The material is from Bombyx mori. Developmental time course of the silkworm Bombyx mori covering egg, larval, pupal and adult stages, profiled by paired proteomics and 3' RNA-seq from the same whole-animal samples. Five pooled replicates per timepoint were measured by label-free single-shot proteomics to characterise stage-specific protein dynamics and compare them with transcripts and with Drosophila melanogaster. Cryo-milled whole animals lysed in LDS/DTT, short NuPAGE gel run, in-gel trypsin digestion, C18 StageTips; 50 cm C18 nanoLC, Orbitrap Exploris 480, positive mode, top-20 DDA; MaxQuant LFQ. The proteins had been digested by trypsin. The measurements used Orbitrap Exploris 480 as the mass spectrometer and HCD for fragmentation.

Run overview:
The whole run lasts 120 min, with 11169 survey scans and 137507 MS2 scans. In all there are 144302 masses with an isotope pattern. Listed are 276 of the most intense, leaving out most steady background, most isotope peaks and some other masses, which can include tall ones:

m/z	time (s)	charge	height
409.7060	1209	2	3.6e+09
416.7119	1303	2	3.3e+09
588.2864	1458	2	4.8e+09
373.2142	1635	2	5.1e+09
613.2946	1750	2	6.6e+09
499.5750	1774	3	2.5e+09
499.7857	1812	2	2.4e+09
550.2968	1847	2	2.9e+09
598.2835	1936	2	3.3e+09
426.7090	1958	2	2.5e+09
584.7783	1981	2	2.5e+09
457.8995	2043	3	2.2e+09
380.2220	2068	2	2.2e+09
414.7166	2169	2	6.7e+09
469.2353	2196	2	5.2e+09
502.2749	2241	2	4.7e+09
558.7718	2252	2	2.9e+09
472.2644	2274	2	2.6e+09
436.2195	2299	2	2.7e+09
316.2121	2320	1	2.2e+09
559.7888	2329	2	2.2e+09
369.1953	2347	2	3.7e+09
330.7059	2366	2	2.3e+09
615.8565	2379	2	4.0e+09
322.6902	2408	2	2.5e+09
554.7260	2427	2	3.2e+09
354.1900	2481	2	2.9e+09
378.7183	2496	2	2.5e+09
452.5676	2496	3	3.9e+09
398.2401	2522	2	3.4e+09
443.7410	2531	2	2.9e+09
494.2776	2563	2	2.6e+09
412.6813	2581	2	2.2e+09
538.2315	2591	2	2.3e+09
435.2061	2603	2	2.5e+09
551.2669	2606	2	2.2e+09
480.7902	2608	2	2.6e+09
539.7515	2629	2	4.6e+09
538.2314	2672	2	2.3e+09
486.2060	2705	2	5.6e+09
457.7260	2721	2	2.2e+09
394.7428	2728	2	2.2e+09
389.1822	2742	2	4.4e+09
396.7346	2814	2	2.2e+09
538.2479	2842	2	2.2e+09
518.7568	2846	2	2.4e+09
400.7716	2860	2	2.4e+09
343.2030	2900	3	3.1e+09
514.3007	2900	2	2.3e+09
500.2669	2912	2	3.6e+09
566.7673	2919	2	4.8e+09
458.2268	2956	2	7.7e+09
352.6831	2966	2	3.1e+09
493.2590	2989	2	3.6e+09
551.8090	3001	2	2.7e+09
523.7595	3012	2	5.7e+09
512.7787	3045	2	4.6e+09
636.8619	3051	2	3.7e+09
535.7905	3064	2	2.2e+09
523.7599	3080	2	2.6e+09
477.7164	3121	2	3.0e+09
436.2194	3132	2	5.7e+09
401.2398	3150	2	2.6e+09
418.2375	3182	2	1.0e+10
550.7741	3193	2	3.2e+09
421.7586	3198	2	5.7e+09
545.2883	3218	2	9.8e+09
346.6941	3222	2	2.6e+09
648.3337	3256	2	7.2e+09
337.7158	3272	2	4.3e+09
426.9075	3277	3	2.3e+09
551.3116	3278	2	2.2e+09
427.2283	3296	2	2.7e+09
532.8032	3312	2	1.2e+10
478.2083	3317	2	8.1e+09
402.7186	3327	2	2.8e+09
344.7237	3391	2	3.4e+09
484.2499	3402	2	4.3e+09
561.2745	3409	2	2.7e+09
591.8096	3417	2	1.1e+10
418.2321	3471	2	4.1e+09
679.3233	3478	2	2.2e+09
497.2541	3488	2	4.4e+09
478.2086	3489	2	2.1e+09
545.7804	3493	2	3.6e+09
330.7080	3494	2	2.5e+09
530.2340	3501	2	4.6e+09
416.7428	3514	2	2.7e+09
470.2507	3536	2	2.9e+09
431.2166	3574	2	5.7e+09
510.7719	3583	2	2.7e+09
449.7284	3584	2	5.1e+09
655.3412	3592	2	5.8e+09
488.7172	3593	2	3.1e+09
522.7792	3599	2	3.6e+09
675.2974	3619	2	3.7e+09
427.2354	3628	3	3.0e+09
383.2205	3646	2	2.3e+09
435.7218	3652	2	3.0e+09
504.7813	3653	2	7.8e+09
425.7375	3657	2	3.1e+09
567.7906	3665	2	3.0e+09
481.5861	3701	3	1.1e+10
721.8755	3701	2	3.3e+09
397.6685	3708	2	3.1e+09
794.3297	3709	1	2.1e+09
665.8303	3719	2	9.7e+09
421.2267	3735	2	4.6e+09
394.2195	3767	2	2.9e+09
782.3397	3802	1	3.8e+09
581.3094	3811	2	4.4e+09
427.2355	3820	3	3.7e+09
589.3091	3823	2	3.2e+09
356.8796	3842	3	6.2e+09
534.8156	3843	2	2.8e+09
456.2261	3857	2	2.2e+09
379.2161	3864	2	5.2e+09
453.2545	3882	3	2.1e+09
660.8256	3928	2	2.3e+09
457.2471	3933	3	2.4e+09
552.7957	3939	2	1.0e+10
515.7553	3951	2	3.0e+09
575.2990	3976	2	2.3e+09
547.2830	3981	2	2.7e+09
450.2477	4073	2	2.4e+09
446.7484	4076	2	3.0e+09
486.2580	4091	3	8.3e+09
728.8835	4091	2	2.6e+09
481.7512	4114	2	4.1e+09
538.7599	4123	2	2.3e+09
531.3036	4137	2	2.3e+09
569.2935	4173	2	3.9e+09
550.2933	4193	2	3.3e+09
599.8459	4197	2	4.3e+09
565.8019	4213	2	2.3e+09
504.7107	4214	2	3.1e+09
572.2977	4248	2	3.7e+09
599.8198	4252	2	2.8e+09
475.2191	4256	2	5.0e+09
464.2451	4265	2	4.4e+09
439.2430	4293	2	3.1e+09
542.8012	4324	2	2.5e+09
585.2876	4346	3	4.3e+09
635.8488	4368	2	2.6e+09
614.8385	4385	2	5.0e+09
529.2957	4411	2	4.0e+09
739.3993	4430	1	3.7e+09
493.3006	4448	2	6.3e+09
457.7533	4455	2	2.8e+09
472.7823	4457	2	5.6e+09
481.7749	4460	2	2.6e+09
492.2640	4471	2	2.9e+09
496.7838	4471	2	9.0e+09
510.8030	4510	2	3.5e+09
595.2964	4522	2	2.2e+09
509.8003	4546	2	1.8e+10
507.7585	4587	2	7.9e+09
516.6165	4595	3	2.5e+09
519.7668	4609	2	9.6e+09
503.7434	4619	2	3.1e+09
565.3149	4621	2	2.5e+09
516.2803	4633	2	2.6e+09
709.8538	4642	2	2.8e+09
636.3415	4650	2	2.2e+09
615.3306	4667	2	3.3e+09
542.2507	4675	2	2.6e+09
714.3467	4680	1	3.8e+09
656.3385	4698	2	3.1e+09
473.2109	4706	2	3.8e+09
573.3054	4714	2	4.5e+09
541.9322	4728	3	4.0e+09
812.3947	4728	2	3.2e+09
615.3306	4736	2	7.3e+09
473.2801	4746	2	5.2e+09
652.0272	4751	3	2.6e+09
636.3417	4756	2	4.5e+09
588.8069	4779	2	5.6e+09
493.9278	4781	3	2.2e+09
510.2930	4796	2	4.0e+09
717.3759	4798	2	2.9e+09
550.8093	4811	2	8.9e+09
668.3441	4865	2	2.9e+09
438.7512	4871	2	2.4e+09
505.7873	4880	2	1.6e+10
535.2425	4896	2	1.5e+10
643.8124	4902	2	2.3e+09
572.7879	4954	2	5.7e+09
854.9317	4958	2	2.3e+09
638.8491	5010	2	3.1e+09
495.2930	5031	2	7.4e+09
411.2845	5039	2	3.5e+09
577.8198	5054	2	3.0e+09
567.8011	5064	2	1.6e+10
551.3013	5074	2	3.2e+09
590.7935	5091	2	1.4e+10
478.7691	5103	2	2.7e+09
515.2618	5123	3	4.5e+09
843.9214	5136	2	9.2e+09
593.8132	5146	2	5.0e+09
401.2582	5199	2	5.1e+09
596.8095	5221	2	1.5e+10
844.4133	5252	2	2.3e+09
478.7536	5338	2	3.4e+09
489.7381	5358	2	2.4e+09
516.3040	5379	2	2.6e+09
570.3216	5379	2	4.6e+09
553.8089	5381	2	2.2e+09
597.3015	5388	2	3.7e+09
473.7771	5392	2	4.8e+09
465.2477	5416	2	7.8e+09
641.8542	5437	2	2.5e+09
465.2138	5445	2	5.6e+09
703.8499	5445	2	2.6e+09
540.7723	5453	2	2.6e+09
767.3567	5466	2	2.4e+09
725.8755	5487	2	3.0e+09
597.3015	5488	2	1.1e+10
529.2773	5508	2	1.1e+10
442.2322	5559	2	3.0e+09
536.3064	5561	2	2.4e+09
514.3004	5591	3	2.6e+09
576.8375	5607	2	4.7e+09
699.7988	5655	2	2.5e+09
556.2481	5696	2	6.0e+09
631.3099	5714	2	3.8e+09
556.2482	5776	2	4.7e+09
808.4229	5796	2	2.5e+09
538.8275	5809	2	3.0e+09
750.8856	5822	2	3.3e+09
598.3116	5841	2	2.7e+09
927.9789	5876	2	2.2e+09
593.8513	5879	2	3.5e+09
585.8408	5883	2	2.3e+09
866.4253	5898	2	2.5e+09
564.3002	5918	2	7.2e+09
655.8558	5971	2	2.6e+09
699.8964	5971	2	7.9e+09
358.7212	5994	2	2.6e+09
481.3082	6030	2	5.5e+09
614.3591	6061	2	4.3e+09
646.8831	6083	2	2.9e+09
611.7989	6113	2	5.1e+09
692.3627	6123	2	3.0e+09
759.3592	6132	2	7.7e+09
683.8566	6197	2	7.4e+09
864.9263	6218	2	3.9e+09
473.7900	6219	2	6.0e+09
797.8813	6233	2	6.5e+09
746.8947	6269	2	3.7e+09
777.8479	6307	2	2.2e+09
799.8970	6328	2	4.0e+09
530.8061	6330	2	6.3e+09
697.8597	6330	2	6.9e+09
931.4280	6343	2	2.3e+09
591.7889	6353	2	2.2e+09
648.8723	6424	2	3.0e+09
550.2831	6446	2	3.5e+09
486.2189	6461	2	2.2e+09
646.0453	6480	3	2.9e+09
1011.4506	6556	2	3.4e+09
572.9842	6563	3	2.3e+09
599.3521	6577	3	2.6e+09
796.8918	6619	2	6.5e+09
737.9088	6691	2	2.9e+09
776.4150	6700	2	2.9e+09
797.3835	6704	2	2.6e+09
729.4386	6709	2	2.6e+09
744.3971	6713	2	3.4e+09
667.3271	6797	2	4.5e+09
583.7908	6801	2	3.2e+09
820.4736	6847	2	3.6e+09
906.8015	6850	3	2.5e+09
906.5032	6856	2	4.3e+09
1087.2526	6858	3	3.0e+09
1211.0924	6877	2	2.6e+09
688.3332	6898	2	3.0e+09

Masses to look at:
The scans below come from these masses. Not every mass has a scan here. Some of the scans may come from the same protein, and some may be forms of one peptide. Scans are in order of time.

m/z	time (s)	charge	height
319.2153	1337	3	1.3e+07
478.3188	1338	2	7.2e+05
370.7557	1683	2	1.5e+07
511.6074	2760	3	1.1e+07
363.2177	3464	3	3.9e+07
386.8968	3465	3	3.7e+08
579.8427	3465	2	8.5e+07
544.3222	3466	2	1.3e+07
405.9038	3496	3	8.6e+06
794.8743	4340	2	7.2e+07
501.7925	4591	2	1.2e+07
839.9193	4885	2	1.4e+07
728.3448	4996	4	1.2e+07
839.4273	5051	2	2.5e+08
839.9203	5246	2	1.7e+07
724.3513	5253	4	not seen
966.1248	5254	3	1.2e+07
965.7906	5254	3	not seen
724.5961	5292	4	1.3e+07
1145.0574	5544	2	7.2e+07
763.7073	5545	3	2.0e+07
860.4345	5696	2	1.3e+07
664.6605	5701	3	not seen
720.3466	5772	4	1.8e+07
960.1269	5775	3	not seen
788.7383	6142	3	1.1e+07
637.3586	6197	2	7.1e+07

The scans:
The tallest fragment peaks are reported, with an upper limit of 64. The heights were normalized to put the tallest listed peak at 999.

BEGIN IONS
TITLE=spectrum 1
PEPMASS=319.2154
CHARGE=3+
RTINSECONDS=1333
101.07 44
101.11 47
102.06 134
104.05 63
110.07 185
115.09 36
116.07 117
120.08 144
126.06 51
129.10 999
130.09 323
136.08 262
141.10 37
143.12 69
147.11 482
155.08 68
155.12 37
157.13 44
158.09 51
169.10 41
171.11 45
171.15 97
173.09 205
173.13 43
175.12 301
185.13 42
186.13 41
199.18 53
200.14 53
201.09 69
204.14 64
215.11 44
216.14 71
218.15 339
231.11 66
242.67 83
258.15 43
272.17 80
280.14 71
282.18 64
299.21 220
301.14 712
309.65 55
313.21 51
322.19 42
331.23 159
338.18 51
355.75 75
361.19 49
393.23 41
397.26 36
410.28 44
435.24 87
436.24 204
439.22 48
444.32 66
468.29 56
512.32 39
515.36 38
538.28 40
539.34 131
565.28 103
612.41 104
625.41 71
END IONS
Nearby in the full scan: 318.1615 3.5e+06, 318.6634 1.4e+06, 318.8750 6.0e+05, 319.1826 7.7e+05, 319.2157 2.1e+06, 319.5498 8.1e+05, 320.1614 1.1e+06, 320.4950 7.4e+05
Proposed sequence: SKKPALIAK
ID confidence: 0.99
From: Elongation factor 1-beta' (P29522)
Peak annotations:
147.11	y1 +K
218.15	y2 +A
331.23	y3 +I
444.32	y4 +L
515.36	y5 +A
612.41	y6 +P
216.14	b2 +SK
512.32	b5 +KPA
625.41	b6 +L
313.21	b6(2+)
129.10	y1-H2O
130.09	y1-NH3
200.14	y2-H2O
282.18	int. PAL
101.11	imm(K)

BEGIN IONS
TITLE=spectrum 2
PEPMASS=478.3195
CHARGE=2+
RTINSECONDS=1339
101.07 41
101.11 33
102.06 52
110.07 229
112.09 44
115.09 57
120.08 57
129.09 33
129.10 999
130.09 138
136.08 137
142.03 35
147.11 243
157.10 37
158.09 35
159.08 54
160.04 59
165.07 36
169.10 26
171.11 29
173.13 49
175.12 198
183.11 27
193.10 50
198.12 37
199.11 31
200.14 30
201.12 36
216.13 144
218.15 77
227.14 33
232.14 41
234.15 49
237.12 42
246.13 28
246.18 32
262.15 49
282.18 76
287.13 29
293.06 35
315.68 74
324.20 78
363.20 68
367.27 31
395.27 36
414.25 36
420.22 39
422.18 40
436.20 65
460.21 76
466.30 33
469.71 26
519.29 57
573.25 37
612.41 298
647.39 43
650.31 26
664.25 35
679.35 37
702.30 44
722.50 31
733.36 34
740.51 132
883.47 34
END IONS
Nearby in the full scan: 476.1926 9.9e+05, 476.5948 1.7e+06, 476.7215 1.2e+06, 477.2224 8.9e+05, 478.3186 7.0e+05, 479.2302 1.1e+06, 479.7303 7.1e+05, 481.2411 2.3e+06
Same neutral mass as scan 1, at another charge and at about the same time. Recurring here: scan 1's b2, y1, y2 and y6.
Proposed sequence: SKKPALIAK
ID confidence: 0.95
From: Elongation factor 1-beta' (P29522)
Peak annotations:
147.11	y1 +K
218.15	y2 +A
612.41	y6
740.51	y7 +K
216.13	b2 +SK
129.10	y1-H2O
130.09	y1-NH3
200.14	y2-H2O
201.12	y2-NH3
198.12	b2-H2O
199.11	b2-NH3
282.18	int. PAL
395.27	int. PALI
466.30	int. PALIA
101.11	imm(K)

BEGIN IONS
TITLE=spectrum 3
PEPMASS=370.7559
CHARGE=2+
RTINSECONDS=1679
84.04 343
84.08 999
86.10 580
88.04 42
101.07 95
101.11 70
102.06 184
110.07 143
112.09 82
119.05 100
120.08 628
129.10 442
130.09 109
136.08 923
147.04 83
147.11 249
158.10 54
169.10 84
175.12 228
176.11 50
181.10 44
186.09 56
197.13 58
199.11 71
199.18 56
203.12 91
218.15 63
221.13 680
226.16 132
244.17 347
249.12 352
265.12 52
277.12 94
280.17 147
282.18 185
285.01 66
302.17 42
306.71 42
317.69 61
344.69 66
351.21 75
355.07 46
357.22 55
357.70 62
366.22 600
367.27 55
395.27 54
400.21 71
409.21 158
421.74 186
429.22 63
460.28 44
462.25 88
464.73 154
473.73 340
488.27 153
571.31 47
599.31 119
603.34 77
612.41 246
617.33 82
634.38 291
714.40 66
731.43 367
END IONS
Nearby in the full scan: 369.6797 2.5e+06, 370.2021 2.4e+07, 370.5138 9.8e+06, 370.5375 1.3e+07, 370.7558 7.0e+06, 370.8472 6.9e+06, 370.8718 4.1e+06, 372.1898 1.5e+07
Against scan 1, this peptide measures about 215.13 Da lighter. Recurring here: that scan's y1, y2 and y6.
Proposed sequence: KPALIAK
ID confidence: 0.90
From: Elongation factor 1-beta' (P29522)
Peak annotations:
147.11	y1 +K
218.15	y2 +A
612.41	y6
306.71	y6(2+)
226.16	b2 +KP
129.10	y1-H2O
130.09	y1-NH3
280.17	b3-NH3
197.13	b4-NH3(2+)
101.11	a1
84.08	imm(K-NH3)
86.10	imm(L/I)

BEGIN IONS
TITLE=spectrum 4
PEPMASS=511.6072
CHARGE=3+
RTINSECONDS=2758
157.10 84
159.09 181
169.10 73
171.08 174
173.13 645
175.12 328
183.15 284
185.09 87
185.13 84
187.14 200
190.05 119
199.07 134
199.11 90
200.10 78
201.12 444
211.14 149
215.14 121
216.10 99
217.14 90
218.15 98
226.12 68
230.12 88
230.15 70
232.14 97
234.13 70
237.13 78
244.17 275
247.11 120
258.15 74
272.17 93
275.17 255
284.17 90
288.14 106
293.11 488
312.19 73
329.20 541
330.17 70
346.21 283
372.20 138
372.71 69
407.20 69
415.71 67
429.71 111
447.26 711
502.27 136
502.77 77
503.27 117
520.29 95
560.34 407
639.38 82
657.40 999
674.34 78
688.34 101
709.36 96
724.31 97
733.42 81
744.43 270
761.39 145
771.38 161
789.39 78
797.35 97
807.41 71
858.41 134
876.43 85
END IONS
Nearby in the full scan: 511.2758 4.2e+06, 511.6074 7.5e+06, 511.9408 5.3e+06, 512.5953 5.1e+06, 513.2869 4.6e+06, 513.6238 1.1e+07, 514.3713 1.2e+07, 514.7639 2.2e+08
Proposed sequence: KTWSQGTSPLTAGAK
ID confidence: 0.99
From: Elongation factor 1-beta' (P29522)
Peak annotations:
218.15	y2 +AK
275.17	y3 +G
346.21	y4 +A
447.26	y5 +T
560.34	y6 +L
657.40	y7 +P
329.20	y7(2+)
744.43	y8 +S
230.15	b2 +KT
503.27	b4 +WS
688.34	b6 +QG
789.39	b7 +T
876.43	b8 +S
201.12	y2-NH3
258.15	y3-NH3
639.38	y7-H2O
200.10	b3-NH3(2+)
771.38	b7-H2O
858.41	b8-H2O
429.71	b8-H2O(2+)
157.10	int. SP-CO
183.15	int. PL-CO
185.09	int. SP
187.14	int. LT-CO
211.14	int. PL
215.14	int. LT
216.10	int. SQ
230.12	int. TAG
288.14	int. TW
159.09	imm(W)

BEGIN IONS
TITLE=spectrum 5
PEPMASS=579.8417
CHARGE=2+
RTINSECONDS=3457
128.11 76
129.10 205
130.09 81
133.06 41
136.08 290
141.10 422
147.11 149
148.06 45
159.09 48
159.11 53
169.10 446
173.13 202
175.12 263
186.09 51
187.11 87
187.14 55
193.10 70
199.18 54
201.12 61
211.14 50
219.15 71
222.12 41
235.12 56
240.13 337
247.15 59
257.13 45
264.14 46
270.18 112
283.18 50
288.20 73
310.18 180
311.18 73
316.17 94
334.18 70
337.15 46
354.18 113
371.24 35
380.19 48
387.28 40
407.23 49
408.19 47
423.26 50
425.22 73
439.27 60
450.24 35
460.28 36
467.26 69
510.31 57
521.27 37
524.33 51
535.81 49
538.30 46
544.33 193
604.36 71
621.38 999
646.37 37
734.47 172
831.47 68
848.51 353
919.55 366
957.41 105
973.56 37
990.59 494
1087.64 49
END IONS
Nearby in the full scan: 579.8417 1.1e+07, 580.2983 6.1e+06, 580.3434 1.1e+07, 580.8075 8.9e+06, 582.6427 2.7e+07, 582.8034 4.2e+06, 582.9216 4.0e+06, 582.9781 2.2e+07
Proposed sequence: APAANLPHVLR
ID confidence: 0.99
From: Elongation factor 1-beta' (P29522)
Peak annotations:
175.12	y1 +R
288.20	y2 +L
524.33	y4 +HV
621.38	y5 +P
734.47	y6 +L
848.51	y7 +N
919.55	y8 +A
460.28	y8(2+)
990.59	y9 +A
1087.64	y10 +P
544.33	y10(2+)
169.10	b2 +AP
240.13	b3 +A
311.18	b4 +A
425.22	b5 +N
538.30	b6 +L
604.36	y5-NH3
973.56	y9-NH3
535.81	y10-NH3(2+)
222.12	b3-H2O
408.19	b5-NH3
521.27	b6-NH3
141.10	a2
283.18	a4
510.31	a6
186.09	int. AN
211.14	int. LP
235.12	int. PH
257.13	int. AAN
354.18	int. PAAN
467.26	int. PAANL

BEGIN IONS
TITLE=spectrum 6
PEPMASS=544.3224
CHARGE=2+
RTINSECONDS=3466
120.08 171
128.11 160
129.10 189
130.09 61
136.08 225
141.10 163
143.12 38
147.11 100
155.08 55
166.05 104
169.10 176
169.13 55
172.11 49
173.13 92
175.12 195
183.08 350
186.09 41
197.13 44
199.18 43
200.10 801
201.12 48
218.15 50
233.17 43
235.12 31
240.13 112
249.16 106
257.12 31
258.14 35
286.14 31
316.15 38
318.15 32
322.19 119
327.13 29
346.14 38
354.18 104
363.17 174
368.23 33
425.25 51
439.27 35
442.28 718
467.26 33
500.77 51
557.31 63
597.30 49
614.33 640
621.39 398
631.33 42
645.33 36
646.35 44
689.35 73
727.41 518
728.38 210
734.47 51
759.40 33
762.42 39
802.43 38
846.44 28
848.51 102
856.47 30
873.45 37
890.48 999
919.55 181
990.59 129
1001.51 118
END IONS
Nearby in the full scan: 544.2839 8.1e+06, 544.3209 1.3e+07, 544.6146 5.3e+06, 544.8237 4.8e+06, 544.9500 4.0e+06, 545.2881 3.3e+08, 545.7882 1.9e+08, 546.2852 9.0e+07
Against scan 5, this peptide measures about 71.04 Da lighter. The two peak together, so the shorter may have broken off the longer in the ion source. Shared peaks include that scan's y1, y5, y6, y7, y8 and y9. Shifted by that mass: that scan's b3 to 169.10 (b2 here), b4 to 240.13 (b3 here), b5 to 354.18 (b4 here), b6 to 467.26 (b5 here).
Proposed sequence: PAANLPHVLR
ID confidence: 0.99
From: Elongation factor 1-beta' (P29522)
Peak annotations:
175.12	y1 +R
621.39	y5
734.47	y6 +L
848.51	y7 +N
919.55	y8 +A
990.59	y9 +A
169.10	b2 +PA
240.13	b3 +A
354.18	b4 +N
467.26	b5 +L
141.10	a2
439.27	a5

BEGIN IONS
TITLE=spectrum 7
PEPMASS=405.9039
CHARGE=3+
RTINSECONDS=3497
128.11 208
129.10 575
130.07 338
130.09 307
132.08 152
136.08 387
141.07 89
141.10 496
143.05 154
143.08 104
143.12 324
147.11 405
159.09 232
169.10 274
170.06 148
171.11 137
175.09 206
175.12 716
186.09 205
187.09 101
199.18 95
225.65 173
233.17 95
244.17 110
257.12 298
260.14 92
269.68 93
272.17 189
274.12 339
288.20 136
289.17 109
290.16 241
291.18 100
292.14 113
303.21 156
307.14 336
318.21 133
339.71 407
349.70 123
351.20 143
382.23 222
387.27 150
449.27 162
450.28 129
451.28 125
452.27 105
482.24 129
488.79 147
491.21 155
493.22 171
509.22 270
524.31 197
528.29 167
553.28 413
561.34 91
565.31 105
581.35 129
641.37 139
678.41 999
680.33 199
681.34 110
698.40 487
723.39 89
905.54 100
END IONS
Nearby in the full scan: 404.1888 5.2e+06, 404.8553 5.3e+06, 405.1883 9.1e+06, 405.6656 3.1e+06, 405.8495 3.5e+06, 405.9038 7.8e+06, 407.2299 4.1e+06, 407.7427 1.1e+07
Compared with scan 5, this peptide measures about 57.02 Da heavier. Shared peaks include scan 5's b2, y1 and y2. Shifted by that mass, divided by the ion's charge: scan 5's y4 to 581.35, y5 to 678.41, y7 to 905.54, y8(2+) to 488.79.
Proposed sequence: APAANLPH[Carbamidomethyl]VLR
ID confidence: 0.90
From: Elongation factor 1-beta' (P29522)
Peak annotations:
175.12	y1 +R
288.20	y2 +L
387.27	y3 +V
581.35	y4 +H[Carbamidomethyl]
291.18	y4(2+)
678.41	y5 +P
339.71	y5(2+)
905.54	y7 +NL
488.79	y8(2+) +A
524.31	y9(2+) +A
382.23	y10(3+) +P
169.10	b2 +AP
141.10	a2
257.12	int. AAN

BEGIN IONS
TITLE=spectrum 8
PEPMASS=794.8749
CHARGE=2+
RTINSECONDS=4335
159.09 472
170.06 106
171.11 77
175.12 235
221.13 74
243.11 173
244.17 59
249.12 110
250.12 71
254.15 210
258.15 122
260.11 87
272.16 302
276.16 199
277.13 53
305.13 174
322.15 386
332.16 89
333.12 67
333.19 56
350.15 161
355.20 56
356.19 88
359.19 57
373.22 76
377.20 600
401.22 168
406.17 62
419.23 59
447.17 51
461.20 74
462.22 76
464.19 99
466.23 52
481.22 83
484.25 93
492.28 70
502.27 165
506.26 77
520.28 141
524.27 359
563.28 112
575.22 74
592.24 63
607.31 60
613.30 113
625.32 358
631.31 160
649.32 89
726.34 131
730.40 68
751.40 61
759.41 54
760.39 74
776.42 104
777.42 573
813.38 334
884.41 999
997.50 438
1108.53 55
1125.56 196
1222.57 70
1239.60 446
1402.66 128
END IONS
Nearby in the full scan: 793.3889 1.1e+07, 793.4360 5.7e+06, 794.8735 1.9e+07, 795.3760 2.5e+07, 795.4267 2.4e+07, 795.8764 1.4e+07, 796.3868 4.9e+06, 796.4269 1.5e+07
Proposed sequence: WYNQIASYTSAER
ID confidence: 0.99
From: Elongation factor 1-beta' (P29522)
Peak annotations:
175.12	y1 +R
563.28	y5
726.34	y6 +Y
813.38	y7 +S
884.41	y8 +A
997.50	y9 +I
1125.56	y10 +Q
1239.60	y11 +N
1402.66	y12 +Y
350.15	b2 +WY
464.19	b3 +N
1108.53	y10-NH3
1222.57	y11-NH3
447.17	b3-NH3
575.22	b4-NH3
322.15	a2
243.11	int. NQ
254.15	int. IAS-H2O
272.16	int. IAS
356.19	int. NQI
406.17	int. YNQ
159.09	imm(W)

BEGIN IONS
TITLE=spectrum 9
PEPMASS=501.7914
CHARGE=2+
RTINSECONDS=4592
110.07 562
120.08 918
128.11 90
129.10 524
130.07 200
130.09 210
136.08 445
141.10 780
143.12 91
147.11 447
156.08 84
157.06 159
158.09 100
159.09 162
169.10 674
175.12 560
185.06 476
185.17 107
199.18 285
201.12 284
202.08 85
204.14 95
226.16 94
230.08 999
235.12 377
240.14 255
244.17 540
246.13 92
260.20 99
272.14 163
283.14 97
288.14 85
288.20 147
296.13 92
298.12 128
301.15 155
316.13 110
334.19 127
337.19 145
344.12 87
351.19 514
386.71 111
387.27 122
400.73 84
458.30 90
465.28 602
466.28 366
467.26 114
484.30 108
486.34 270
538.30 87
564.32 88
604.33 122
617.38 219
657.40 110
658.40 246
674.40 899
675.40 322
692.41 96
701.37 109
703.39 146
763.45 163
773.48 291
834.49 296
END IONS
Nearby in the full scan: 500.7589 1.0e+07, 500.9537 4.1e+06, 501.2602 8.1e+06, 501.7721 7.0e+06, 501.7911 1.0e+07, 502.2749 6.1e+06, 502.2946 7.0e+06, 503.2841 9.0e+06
Compared with scan 5, this peptide measures about 156.10 Da lighter. The peaks in common include that scan's b2, b3 and b6. Shifted by that mass, divided by the ion's charge: scan 5's y5 to 465.28 (y4 here), y7 to 692.41 (y6 here), y8 to 763.45 (y7 here), y9 to 834.49 (y8 here), y10(2+) to 466.28 (y9(2+) here).
Proposed sequence: APAANLPHVL
ID confidence: 0.99
From: Elongation factor 1-beta' (P29522)
Peak annotations:
465.28	y4
692.41	y6 +NL
763.45	y7 +A
834.49	y8 +A
466.28	y9(2+) +P
169.10	b2 +AP
240.14	b3 +A
538.30	b6 +ANL
386.71	b8(2+) +PH
141.10	a2
334.19	int. PHV
467.26	int. PAANL
110.07	imm(H)

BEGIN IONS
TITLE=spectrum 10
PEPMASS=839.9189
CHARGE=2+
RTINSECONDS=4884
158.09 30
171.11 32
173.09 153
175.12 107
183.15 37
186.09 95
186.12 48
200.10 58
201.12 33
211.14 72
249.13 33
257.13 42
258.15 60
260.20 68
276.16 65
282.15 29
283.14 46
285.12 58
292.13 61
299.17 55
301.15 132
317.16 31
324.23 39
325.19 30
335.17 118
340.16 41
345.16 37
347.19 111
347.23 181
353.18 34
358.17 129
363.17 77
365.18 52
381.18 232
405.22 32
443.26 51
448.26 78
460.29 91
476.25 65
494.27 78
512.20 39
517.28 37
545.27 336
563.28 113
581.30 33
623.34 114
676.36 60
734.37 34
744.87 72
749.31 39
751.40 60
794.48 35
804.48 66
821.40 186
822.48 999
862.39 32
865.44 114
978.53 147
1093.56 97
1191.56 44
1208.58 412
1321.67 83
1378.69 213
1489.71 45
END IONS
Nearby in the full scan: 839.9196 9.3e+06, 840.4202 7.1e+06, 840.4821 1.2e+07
Proposed sequence: TAQGLN[Deamidated]DLNQYLAEK
ID confidence: 0.99
From: Elongation factor 1-beta' (P29522)
Peak annotations:
276.16	y2 +EK
347.19	y3 +A
623.34	y5 +YL
751.40	y6 +Q
865.44	y7 +N
978.53	y8 +L
1093.56	y9 +D
1208.58	y10 +N[Deamidated]
1321.67	y11 +L
1378.69	y12 +G
173.09	b2 +TA
301.15	b3 +Q
358.17	b4 +G
258.15	y2-H2O
734.37	y6-NH3
1191.56	y10-NH3
1489.71	y13-NH3
744.87	y13-H2O(2+)
283.14	b3-H2O
340.16	b4-H2O
257.13	int. AQG
299.17	int. QGL
405.22	int. QYL
476.25	int. QYLA

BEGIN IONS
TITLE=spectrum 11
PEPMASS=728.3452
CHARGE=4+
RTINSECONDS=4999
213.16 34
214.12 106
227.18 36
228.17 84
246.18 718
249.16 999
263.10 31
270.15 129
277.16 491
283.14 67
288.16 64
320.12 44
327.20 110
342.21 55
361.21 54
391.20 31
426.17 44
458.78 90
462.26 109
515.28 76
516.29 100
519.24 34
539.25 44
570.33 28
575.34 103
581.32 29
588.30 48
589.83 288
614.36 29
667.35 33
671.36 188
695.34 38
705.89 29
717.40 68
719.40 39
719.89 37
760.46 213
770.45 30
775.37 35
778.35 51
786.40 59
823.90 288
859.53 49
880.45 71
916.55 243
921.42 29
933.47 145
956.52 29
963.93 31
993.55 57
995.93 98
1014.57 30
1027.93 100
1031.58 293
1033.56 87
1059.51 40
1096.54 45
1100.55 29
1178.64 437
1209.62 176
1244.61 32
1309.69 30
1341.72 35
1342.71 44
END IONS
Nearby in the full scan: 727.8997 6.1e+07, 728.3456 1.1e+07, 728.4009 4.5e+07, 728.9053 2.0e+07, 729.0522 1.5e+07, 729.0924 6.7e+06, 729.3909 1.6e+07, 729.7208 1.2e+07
Proposed sequence: SSILLDVKPWDDETDM[Oxidation]KEM[Oxidation]ENQVR
ID confidence: 0.60
From: Elongation factor 1-beta' (P29522), if the peptide is right
Peak annotations:
516.29	y4
921.42	y7 +EM[Oxidation]E
1027.93	y16(2+)
288.16	b3 +SSI
570.33	b10(2+)
995.93	y16-CH4SO(2+)
270.15	b3-H2O

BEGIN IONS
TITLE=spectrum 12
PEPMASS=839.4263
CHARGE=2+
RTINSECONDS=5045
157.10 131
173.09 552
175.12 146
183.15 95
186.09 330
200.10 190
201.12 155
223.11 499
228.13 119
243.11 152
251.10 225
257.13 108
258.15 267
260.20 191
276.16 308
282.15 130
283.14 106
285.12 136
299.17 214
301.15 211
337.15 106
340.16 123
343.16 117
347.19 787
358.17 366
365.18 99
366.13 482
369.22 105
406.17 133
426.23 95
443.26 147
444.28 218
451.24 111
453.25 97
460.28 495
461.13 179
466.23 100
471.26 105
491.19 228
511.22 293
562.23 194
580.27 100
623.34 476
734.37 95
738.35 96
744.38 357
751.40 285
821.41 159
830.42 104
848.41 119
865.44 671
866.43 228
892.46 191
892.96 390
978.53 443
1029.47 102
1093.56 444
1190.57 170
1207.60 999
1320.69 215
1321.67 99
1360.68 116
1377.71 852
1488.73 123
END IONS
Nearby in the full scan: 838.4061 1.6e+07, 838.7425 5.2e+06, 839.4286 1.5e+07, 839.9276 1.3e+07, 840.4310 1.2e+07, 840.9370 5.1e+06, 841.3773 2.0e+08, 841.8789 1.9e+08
Against scan 10, this peptide measures about 0.99 Da lighter. Shared peaks include that scan's b4, y2, y3, y5, y6, y7, y8 and y9. Moved by the same mass: that scan's y10 to 1207.60, y11 to 1320.69, y12 to 1377.71.
Proposed sequence: TAQGLNDLNQYLAEK
ID confidence: 0.99
From: Elongation factor 1-beta' (P29522)
Peak annotations:
276.16	y2 +EK
347.19	y3 +A
460.28	y4 +L
623.34	y5 +Y
751.40	y6 +Q
865.44	y7 +N
978.53	y8 +L
1093.56	y9 +D
1207.60	y10 +N
1320.69	y11 +L
1377.71	y12 +G
173.09	b2 +TA
301.15	b3 +Q
358.17	b4 +G
471.26	b5 +L
258.15	y2-H2O
734.37	y6-NH3
1190.57	y10-NH3
1360.68	y12-NH3
1488.73	y13-NH3
744.38	y13-H2O(2+)
283.14	b3-H2O
340.16	b4-H2O
453.25	b5-H2O
443.26	a5
830.42	precursor-H2O(2+)
186.09	int. QG
200.10	int. AQ
228.13	int. LN
243.11	int. NQ
257.13	int. AQG
299.17	int. QGL
406.17	int. NQY

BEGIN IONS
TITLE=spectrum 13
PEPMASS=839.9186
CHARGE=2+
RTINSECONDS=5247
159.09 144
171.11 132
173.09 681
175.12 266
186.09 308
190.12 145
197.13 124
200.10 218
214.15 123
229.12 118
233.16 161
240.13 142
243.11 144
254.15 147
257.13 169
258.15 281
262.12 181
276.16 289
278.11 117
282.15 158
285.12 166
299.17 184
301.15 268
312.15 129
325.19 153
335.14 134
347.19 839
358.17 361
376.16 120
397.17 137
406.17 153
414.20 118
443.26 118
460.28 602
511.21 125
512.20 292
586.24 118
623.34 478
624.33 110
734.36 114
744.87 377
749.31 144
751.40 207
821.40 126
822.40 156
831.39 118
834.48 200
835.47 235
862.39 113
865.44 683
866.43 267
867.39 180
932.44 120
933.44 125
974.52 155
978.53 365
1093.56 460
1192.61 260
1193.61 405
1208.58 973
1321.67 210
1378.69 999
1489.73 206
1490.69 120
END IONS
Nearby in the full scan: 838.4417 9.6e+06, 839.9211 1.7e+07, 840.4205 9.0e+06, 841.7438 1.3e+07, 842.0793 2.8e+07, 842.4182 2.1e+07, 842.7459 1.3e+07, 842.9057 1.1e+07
Same precursor as scan 10, but 6 min later. Shared peaks include that scan's y5, y6, y7, y8, y9, y10, y11 and y12.
Proposed sequence: TAQGLN[Deamidated]DLNQYLAEK
ID confidence: 0.99
From: Elongation factor 1-beta' (P29522)
Peak annotations:
276.16	y2 +EK
347.19	y3 +A
460.28	y4 +L
623.34	y5 +Y
751.40	y6 +Q
865.44	y7 +N
978.53	y8 +L
1093.56	y9 +D
1208.58	y10 +N[Deamidated]
1321.67	y11 +L
1378.69	y12 +G
173.09	b2 +TA
301.15	b3 +Q
358.17	b4 +G
258.15	y2-H2O
1489.73	y13-NH3
744.87	y13-H2O(2+)
171.11	int. GL
186.09	int. QG
200.10	int. AQ
229.12	int. LN[Deamidated]
243.11	int. NQ
257.13	int. AQG
299.17	int. QGL

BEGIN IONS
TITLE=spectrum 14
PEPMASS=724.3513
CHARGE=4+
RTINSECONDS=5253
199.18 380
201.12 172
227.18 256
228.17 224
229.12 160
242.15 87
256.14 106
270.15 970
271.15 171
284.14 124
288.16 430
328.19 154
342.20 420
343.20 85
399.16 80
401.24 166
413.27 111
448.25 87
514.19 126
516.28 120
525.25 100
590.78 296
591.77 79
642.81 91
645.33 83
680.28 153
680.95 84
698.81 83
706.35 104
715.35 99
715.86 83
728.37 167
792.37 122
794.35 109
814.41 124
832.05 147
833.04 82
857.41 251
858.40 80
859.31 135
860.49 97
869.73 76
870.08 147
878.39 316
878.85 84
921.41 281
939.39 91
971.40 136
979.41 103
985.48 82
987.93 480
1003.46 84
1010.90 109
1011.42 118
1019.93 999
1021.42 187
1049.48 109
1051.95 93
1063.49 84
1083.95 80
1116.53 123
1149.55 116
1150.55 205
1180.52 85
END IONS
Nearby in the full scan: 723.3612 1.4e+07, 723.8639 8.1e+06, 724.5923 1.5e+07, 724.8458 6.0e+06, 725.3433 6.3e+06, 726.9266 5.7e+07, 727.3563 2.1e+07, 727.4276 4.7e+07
Proposed sequence: SSILLDVKPWDDETDMKEM[Oxidation]ENQVR
ID confidence: 0.90
From: Elongation factor 1-beta' (P29522)
Peak annotations:
516.28	y4
645.33	y5 +E
792.37	y6 +M[Oxidation]
921.41	y7 +E
525.25	y8(2+) +K
590.78	y9(2+) +M
698.81	y11(2+) +TD
971.40	y15(2+)
1019.93	y16(2+) +P
680.28	y16(3+)
794.35	y19(3+) +DVK
832.05	y20(3+) +L
869.73	y21(3+) +L
288.16	b3 +SSI
401.24	b4 +L
728.37	y6-CH4SO
857.41	y7-CH4SO
987.93	y16-CH4SO(2+)
1010.90	y16-H2O(2+)
1011.42	y16-NH3(2+)
270.15	b3-H2O
1116.53	b19-H2O(2+)
199.18	int. IL-CO
201.12	int. SI
227.18	int. IL
228.17	int. VK
229.12	int. LD
256.14	int. PW-CO
284.14	int. PW
328.19	int. LDV
342.20	int. LLD
343.20	int. DVK
399.16	int. PWD
514.19	int. PWDD

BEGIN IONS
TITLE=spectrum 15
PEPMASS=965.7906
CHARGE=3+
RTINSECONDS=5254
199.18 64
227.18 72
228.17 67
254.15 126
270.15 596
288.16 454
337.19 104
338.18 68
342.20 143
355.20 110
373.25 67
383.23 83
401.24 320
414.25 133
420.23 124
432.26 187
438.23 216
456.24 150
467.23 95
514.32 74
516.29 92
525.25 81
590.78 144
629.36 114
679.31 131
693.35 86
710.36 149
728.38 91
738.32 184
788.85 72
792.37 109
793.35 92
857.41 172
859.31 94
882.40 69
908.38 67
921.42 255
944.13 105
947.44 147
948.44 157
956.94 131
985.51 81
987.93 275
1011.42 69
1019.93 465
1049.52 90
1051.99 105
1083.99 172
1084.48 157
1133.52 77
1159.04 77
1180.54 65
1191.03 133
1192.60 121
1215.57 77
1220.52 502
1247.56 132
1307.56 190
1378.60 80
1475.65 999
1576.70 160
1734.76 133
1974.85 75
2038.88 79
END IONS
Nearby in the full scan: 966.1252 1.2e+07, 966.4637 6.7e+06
Proposed sequence: SSILLDVKPWDDETDMKEM[Oxidation]ENQVR at M+1
ID confidence: 0.90
From: Elongation factor 1-beta' (P29522)
Peak annotations:
516.29	y4
792.37	y6 +M[Oxidation]E
921.42	y7 +E
1049.52	y8 +K
525.25	y8(2+)
1180.54	y9 +M
590.78	y9(2+)
2038.88	y16
1019.93	y16(2+)
1083.99	y17(2+) +K
1133.52	y18(2+) +V
1191.03	y19(2+) +D
1247.56	y20(2+) +L
288.16	b3 +SSI
401.24	b4 +L
514.32	b5 +L
629.36	b6 +D
1051.99	b18(2+)
857.41	y7-CH4SO
985.51	y8-CH4SO
1378.60	y11-H2O
1576.70	y13-CH4SO
1974.85	y16-CH4SO
987.93	y16-CH4SO(2+)
1011.42	y16-NH3(2+)
1159.04	y19-CH4SO(2+)
1215.57	y20-CH4SO(2+)
270.15	b3-H2O
383.23	b4-H2O
373.25	a4
944.13	precursor-CH4SO(3+)
342.20	int. LLD

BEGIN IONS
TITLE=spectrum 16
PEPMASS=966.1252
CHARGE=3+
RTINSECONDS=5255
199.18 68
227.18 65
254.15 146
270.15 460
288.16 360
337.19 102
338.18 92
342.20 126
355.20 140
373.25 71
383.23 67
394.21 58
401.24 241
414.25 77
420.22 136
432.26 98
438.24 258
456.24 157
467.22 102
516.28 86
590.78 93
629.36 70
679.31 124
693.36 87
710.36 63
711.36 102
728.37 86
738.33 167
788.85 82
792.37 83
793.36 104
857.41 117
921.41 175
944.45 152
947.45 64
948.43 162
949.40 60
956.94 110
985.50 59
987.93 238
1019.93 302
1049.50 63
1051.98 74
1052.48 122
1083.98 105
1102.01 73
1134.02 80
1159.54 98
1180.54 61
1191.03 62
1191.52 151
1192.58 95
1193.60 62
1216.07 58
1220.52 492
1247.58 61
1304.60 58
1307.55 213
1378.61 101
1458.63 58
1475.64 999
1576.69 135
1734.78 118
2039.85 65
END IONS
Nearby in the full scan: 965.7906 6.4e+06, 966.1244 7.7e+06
Proposed sequence: SSILLDVKPWDDETDMKEM[Oxidation]ENQVR at M+2
ID confidence: 0.90
From: Elongation factor 1-beta' (P29522)
Peak annotations:
516.28	y4
792.37	y6 +M[Oxidation]E
921.41	y7 +E
1049.50	y8 +K
1180.54	y9 +M
590.78	y9(2+)
1019.93	y16(2+)
1083.98	y17(2+) +K
1191.03	y19(2+) +DV
1247.58	y20(2+) +L
288.16	b3 +SSI
401.24	b4 +L
629.36	b6 +LD
1051.98	b18(2+)
728.37	y6-CH4SO
857.41	y7-CH4SO
985.50	y8-CH4SO
1378.61	y11-H2O
1576.69	y13-CH4SO
987.93	y16-CH4SO(2+)
270.15	b3-H2O
383.23	b4-H2O
373.25	a4
342.20	int. LLD
1052.48	b18(2+) M+1
1191.52	y19(2+) M+1

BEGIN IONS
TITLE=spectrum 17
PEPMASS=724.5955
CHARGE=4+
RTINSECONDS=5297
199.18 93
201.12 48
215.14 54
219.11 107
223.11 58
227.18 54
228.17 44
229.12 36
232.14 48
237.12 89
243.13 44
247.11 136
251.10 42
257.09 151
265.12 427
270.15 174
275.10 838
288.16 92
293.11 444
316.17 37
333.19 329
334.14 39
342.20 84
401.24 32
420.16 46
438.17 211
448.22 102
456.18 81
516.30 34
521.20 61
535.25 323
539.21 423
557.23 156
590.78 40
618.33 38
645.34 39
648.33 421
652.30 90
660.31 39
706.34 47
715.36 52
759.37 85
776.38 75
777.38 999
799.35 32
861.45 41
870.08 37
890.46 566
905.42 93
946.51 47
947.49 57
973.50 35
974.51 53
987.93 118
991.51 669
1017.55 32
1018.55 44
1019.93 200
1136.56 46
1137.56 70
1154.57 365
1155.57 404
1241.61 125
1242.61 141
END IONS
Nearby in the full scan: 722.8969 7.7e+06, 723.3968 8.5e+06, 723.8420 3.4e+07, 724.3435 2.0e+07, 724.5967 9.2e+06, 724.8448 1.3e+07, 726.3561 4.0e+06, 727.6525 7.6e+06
Proposed sequence: SSILLDVKPWDDETDM[Oxidation]KEMENQVR at M+1
ID confidence: 0.85
From: Elongation factor 1-beta' (P29522)
Peak annotations:
516.30	y4
645.34	y5 +E
776.38	y6 +M
905.42	y7 +E
590.78	y9(2+) +M[Oxidation]K
1019.93	y16(2+)
288.16	b3 +SSI
401.24	b4 +L
987.93	y16-CH4SO(2+)
270.15	b3-H2O
777.38	y6 M+1

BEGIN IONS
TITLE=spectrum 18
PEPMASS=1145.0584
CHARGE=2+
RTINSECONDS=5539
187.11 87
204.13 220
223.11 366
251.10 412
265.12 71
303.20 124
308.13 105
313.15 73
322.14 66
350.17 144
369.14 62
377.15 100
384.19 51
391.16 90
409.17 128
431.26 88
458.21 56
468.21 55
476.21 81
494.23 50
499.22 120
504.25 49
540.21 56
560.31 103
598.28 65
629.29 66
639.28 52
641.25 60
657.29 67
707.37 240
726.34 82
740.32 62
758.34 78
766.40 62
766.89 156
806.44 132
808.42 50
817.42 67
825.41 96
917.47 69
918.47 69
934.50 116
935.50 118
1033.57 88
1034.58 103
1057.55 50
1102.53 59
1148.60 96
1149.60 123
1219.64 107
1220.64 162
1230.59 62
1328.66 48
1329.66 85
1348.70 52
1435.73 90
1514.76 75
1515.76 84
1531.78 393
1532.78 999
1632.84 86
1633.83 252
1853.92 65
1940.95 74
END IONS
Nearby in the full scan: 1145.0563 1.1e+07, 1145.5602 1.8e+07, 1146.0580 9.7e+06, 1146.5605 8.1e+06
Proposed sequence: SYVSGYTPSQADVQVFEQVGK
ID confidence: 0.99
From: Elongation factor 1-beta' (P29522)
Peak annotations:
204.13	y2 +GK
303.20	y3 +V
431.26	y4 +Q
560.31	y5 +E
707.37	y6 +F
806.44	y7 +V
934.50	y8 +Q
1033.57	y9 +V
1148.60	y10 +D
1219.64	y11 +A
1531.78	y14 +PSQ
766.40	y14(2+)
1632.84	y15 +T
251.10	b2 +SY
350.17	b3 +V
494.23	b5 +SG
657.29	b6 +Y
758.34	b7 +T
187.11	y2-NH3
917.47	y8-NH3
1514.76	y14-NH3
476.21	b5-H2O
639.28	b6-H2O
740.32	b7-H2O
223.11	a2
629.29	a6
265.12	int. YT
308.13	int. SGY
313.15	int. PSQ
322.14	int. GYT
384.19	int. PSQA
409.17	int. SGYT
499.22	int. PSQAD
504.25	int. QVFE
598.28	int. PSQADV
918.47	y8-NH3 M+1
935.50	y8 M+1
1034.58	y9 M+1
1149.60	y10 M+1
1515.76	y14-NH3 M+1

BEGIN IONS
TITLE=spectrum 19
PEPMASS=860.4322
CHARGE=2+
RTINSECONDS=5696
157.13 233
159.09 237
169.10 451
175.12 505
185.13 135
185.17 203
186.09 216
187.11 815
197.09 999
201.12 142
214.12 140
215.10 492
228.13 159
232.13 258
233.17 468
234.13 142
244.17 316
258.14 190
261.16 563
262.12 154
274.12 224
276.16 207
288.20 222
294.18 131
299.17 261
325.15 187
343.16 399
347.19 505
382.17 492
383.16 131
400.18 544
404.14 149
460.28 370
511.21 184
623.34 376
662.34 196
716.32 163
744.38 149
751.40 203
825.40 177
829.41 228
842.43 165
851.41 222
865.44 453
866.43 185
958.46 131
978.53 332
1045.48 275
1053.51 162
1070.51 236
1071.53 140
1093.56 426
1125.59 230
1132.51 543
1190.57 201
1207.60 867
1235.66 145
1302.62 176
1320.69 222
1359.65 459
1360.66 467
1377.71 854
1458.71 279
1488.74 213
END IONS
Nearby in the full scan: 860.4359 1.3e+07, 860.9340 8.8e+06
Against scan 12, the neutral mass is about 42.01 Da heavier. Shared peaks include that scan's y5, y6, y7, y8, y9, y10, y11 and y12. Shifted by that mass: that scan's b2 to 215.10, b3 to 343.16, b4 to 400.18.
Proposed sequence: [Acetyl]-TAQGLNDLNQYLAEK
ID confidence: 0.65
From: Elongation factor 1-beta' (P29522), if the peptide is right
Peak annotations:
276.16	y2 +EK
347.19	y3 +A
460.28	y4 +L
623.34	y5 +Y
751.40	y6 +Q
865.44	y7 +N
978.53	y8 +L
1093.56	y9 +D
1207.60	y10 +N
1320.69	y11 +L
1377.71	y12 +G
215.10	b2 +[Acetyl]-TA
343.16	b3 +Q
400.18	b4 +G
258.14	y2-H2O
1190.57	y10-NH3
1488.74	y13-NH3
744.38	y13-H2O(2+)
197.09	b2-H2O
325.15	b3-H2O
382.17	b4-H2O
383.16	b4-NH3
187.11	a2
157.13	int. LA-CO
185.13	int. LA
186.09	int. QG
228.13	int. LN
299.17	int. QGL

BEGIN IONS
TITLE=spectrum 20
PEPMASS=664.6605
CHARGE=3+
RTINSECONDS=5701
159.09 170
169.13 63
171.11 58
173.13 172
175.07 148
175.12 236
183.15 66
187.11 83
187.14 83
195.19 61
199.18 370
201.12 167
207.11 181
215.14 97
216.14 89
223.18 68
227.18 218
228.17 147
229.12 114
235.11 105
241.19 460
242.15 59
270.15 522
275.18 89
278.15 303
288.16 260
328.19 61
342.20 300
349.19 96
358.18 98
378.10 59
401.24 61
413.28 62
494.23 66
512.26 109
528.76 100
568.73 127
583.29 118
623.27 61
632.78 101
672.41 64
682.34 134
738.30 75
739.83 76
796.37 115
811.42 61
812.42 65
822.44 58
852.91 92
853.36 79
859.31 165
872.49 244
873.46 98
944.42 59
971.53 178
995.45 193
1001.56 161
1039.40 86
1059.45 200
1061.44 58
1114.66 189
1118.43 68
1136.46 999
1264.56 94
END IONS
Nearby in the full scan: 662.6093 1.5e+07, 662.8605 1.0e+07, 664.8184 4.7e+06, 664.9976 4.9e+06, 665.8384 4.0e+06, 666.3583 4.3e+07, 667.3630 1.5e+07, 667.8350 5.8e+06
Against scan 14, this peptide measures about 902.42 Da lighter. Shared peaks include that scan's b3 and b4. Moved by the same mass, divided by the ion's charge: that scan's y16(2+) to 568.73 (y9(2+) here).
Proposed sequence: SSILLDVKPWDDETDMK
ID confidence: 0.99
From: Elongation factor 1-beta' (P29522)
Peak annotations:
278.15	y2 +MK
494.23	y4 +TD
623.27	y5 +E
738.30	y6 +D
1039.40	y8 +WD
1136.46	y9 +P
568.73	y9(2+)
1264.56	y10 +K
632.78	y10(2+)
739.83	y12(2+) +DV
796.37	y13(2+) +L
852.91	y14(2+) +L
175.07	b2 +SS
288.16	b3 +I
401.24	b4 +L
270.15	b3-H2O
328.19	int. LDV
342.20	int. LLD
159.09	imm(W)

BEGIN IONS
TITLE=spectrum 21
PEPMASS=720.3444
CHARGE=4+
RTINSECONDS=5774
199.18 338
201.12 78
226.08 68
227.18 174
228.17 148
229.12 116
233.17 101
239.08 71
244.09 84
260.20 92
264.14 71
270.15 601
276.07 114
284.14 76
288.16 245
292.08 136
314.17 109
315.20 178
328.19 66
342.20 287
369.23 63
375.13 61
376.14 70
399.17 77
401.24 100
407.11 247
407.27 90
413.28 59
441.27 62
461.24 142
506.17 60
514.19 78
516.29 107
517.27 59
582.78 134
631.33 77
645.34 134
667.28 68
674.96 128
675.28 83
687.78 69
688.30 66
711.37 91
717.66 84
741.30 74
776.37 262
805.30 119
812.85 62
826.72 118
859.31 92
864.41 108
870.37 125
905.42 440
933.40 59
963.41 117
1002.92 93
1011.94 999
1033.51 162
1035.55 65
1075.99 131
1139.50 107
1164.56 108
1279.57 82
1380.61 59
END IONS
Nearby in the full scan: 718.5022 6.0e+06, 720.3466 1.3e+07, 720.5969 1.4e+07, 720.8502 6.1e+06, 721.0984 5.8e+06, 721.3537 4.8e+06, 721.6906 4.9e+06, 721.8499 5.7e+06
Compared with scan 14, this peptide measures about 16.03 Da lighter. The peaks in common include that scan's b3, b4, y4 and y5. Moved by the same mass, divided by the ion's charge: scan 14's y15(2+) to 963.41, y16(2+) to 1011.94, y20(3+) to 826.72.
Proposed sequence: SSILLDVKPWDDETDMKEMENQVR
ID confidence: 0.99
From: Elongation factor 1-beta' (P29522)
Peak annotations:
516.29	y4
645.34	y5 +E
776.37	y6 +M
905.42	y7 +E
1033.51	y8 +K
1164.56	y9 +M
582.78	y9(2+)
1279.57	y10 +D
1380.61	y11 +T
812.85	y13(2+) +DE
870.37	y14(2+) +D
963.41	y15(2+) +W
1011.94	y16(2+) +P
674.96	y16(3+)
1075.99	y17(2+) +K
717.66	y17(3+)
826.72	y20(3+) +LDV
864.41	y21(3+) +L
288.16	b3 +SSI
401.24	b4 +L
1002.92	y16-H2O(2+)
270.15	b3-H2O
199.18	int. IL-CO
201.12	int. SI
226.08	int. EN-H2O
227.18	int. IL
228.17	int. VK
229.12	int. LD
244.09	int. EN
284.14	int. PW
328.19	int. LDV
342.20	int. LLD
375.13	int. MEN
399.17	int. PWD
441.27	int. LLDV
514.19	int. PWDD

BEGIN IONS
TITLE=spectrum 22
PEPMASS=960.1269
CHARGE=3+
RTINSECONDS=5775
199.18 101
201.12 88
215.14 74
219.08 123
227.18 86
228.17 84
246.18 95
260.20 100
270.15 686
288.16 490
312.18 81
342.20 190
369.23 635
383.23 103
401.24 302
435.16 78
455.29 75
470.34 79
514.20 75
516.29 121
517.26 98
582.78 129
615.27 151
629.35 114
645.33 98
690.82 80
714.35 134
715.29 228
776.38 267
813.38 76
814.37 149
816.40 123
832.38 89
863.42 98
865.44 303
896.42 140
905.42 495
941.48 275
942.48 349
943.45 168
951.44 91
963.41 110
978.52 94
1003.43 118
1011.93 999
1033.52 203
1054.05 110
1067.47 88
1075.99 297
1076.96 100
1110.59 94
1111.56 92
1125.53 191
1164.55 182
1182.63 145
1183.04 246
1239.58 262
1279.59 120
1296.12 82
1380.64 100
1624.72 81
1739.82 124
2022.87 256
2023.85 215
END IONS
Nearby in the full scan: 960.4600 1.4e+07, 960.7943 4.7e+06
The same neutral mass as scan 21, in a different charge state and at about the same time. Shared peaks include scan 21's y8, y9, y9(2+), y10, y11, y15(2+), y16(2+) and y17(2+).
Proposed sequence: SSILLDVKPWDDETDMKEMENQVR
ID confidence: 0.99
From: Elongation factor 1-beta' (P29522)
Peak annotations:
516.29	y4
645.33	y5 +E
776.38	y6 +M
905.42	y7 +E
1033.52	y8 +K
517.26	y8(2+)
1164.55	y9 +M
582.78	y9(2+)
1279.59	y10 +D
1380.64	y11 +T
690.82	y11(2+)
1624.72	y13 +DE
963.41	y15(2+) +WD
2022.87	y16 +P
1011.93	y16(2+)
1075.99	y17(2+) +K
1125.53	y18(2+) +V
1183.04	y19(2+) +D
1239.58	y20(2+) +L
1296.12	y21(2+) +L
288.16	b3 +SSI
401.24	b4 +L
629.35	b6 +LD
1003.43	y16-NH3(2+)
1067.47	y17-NH3(2+)
270.15	b3-H2O
383.23	b4-H2O
199.18	int. IL-CO
201.12	int. SI
227.18	int. IL
228.17	int. VK
342.20	int. LLD
455.29	int. ILLD
514.20	int. PWDD

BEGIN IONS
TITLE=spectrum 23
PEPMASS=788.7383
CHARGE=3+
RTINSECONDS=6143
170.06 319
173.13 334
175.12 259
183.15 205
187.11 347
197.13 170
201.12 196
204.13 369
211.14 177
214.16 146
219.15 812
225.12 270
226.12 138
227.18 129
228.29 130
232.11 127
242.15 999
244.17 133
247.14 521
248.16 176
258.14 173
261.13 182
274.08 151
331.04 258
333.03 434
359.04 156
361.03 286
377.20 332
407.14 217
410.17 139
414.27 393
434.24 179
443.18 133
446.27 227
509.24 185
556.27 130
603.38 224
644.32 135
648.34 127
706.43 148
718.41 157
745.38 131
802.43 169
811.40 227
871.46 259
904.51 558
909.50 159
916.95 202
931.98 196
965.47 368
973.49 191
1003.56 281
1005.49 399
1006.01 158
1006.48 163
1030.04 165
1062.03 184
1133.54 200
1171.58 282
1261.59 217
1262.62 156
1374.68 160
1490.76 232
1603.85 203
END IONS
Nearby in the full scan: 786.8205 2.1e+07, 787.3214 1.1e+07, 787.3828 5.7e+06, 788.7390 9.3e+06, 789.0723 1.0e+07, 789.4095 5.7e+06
Proposed sequence: LQIM[Oxidation]C[Carbamidomethyl]VIEDDKVSVDLLTEK
ID confidence: 0.99
From: Elongation factor 1-beta' (P29522)
Peak annotations:
377.20	y3 +TEK
603.38	y5 +LL
718.41	y6 +D
904.51	y8 +SV
1003.56	y9 +V
1490.76	y13
1603.85	y14 +I
802.43	y14(2+)
931.98	y16(2+) +C[Carbamidomethyl]V
1005.49	y17(2+) +M[Oxidation]
1062.03	y18(2+) +I
242.15	b2 +LQ
258.14	y2-H2O
973.49	y17-CH4SO(2+)
1030.04	y18-CH4SO(2+)
225.12	b2-NH3
214.16	a2
407.14	int. M[Oxidation]C[Carbamidomethyl]V
414.27	int. KVSV

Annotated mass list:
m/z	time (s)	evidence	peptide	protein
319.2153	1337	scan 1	SKKPALIAK	Elongation factor 1-beta' (P29522)
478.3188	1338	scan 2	SKKPALIAK	Elongation factor 1-beta' (P29522)
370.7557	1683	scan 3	KPALIAK	Elongation factor 1-beta' (P29522)
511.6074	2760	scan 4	KTWSQGTSPLTAGAK	Elongation factor 1-beta' (P29522)
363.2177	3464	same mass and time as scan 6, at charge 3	PAANLPHVLR	Elongation factor 1-beta' (P29522)
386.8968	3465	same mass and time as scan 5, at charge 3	APAANLPHVLR	Elongation factor 1-beta' (P29522)
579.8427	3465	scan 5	APAANLPHVLR	Elongation factor 1-beta' (P29522)
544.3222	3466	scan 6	PAANLPHVLR	Elongation factor 1-beta' (P29522)
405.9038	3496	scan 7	APAANLPH[Carbamidomethyl]VLR	Elongation factor 1-beta' (P29522)
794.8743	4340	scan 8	WYNQIASYTSAER	Elongation factor 1-beta' (P29522)
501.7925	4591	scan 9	APAANLPHVL	Elongation factor 1-beta' (P29522)
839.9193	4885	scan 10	TAQGLN[Deamidated]DLNQYLAEK	Elongation factor 1-beta' (P29522)
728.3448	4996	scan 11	SSILLDVKPWDDETDM[Oxidation]KEM[Oxidation]ENQVR (uncertain)	Elongation factor 1-beta' (P29522), if the peptide is right
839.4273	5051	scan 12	TAQGLNDLNQYLAEK	Elongation factor 1-beta' (P29522)
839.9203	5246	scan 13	TAQGLN[Deamidated]DLNQYLAEK	Elongation factor 1-beta' (P29522)
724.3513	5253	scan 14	SSILLDVKPWDDETDMKEM[Oxidation]ENQVR	Elongation factor 1-beta' (P29522)
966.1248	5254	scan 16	SSILLDVKPWDDETDMKEM[Oxidation]ENQVR at M+2	Elongation factor 1-beta' (P29522)
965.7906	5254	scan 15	SSILLDVKPWDDETDMKEM[Oxidation]ENQVR at M+1	Elongation factor 1-beta' (P29522)
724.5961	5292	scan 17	SSILLDVKPWDDETDM[Oxidation]KEMENQVR at M+1	Elongation factor 1-beta' (P29522)
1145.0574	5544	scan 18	SYVSGYTPSQADVQVFEQVGK	Elongation factor 1-beta' (P29522)
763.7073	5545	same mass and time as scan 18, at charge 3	SYVSGYTPSQADVQVFEQVGK	Elongation factor 1-beta' (P29522)
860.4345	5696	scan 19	[Acetyl]-TAQGLNDLNQYLAEK (uncertain)	Elongation factor 1-beta' (P29522), if the peptide is right
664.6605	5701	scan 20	SSILLDVKPWDDETDMK	Elongation factor 1-beta' (P29522)
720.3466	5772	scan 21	SSILLDVKPWDDETDMKEMENQVR	Elongation factor 1-beta' (P29522)
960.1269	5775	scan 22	SSILLDVKPWDDETDMKEMENQVR	Elongation factor 1-beta' (P29522)
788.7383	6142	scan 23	LQIM[Oxidation]C[Carbamidomethyl]VIEDDKVSVDLLTEK	Elongation factor 1-beta' (P29522)
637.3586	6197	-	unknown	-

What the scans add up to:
- Scans 1, 2, 3, 4, 5, 6, 7, 8, 9, 10, 12, 13, 14, 15, 16, 17, 18, 20, 21, 22 and 23: 12 peptides of Elongation factor 1-beta' (P29522). These scans cover residues 8-82, 128-160 and 184-203 of its 222 residues. Scans 11 and 19 may belong here too.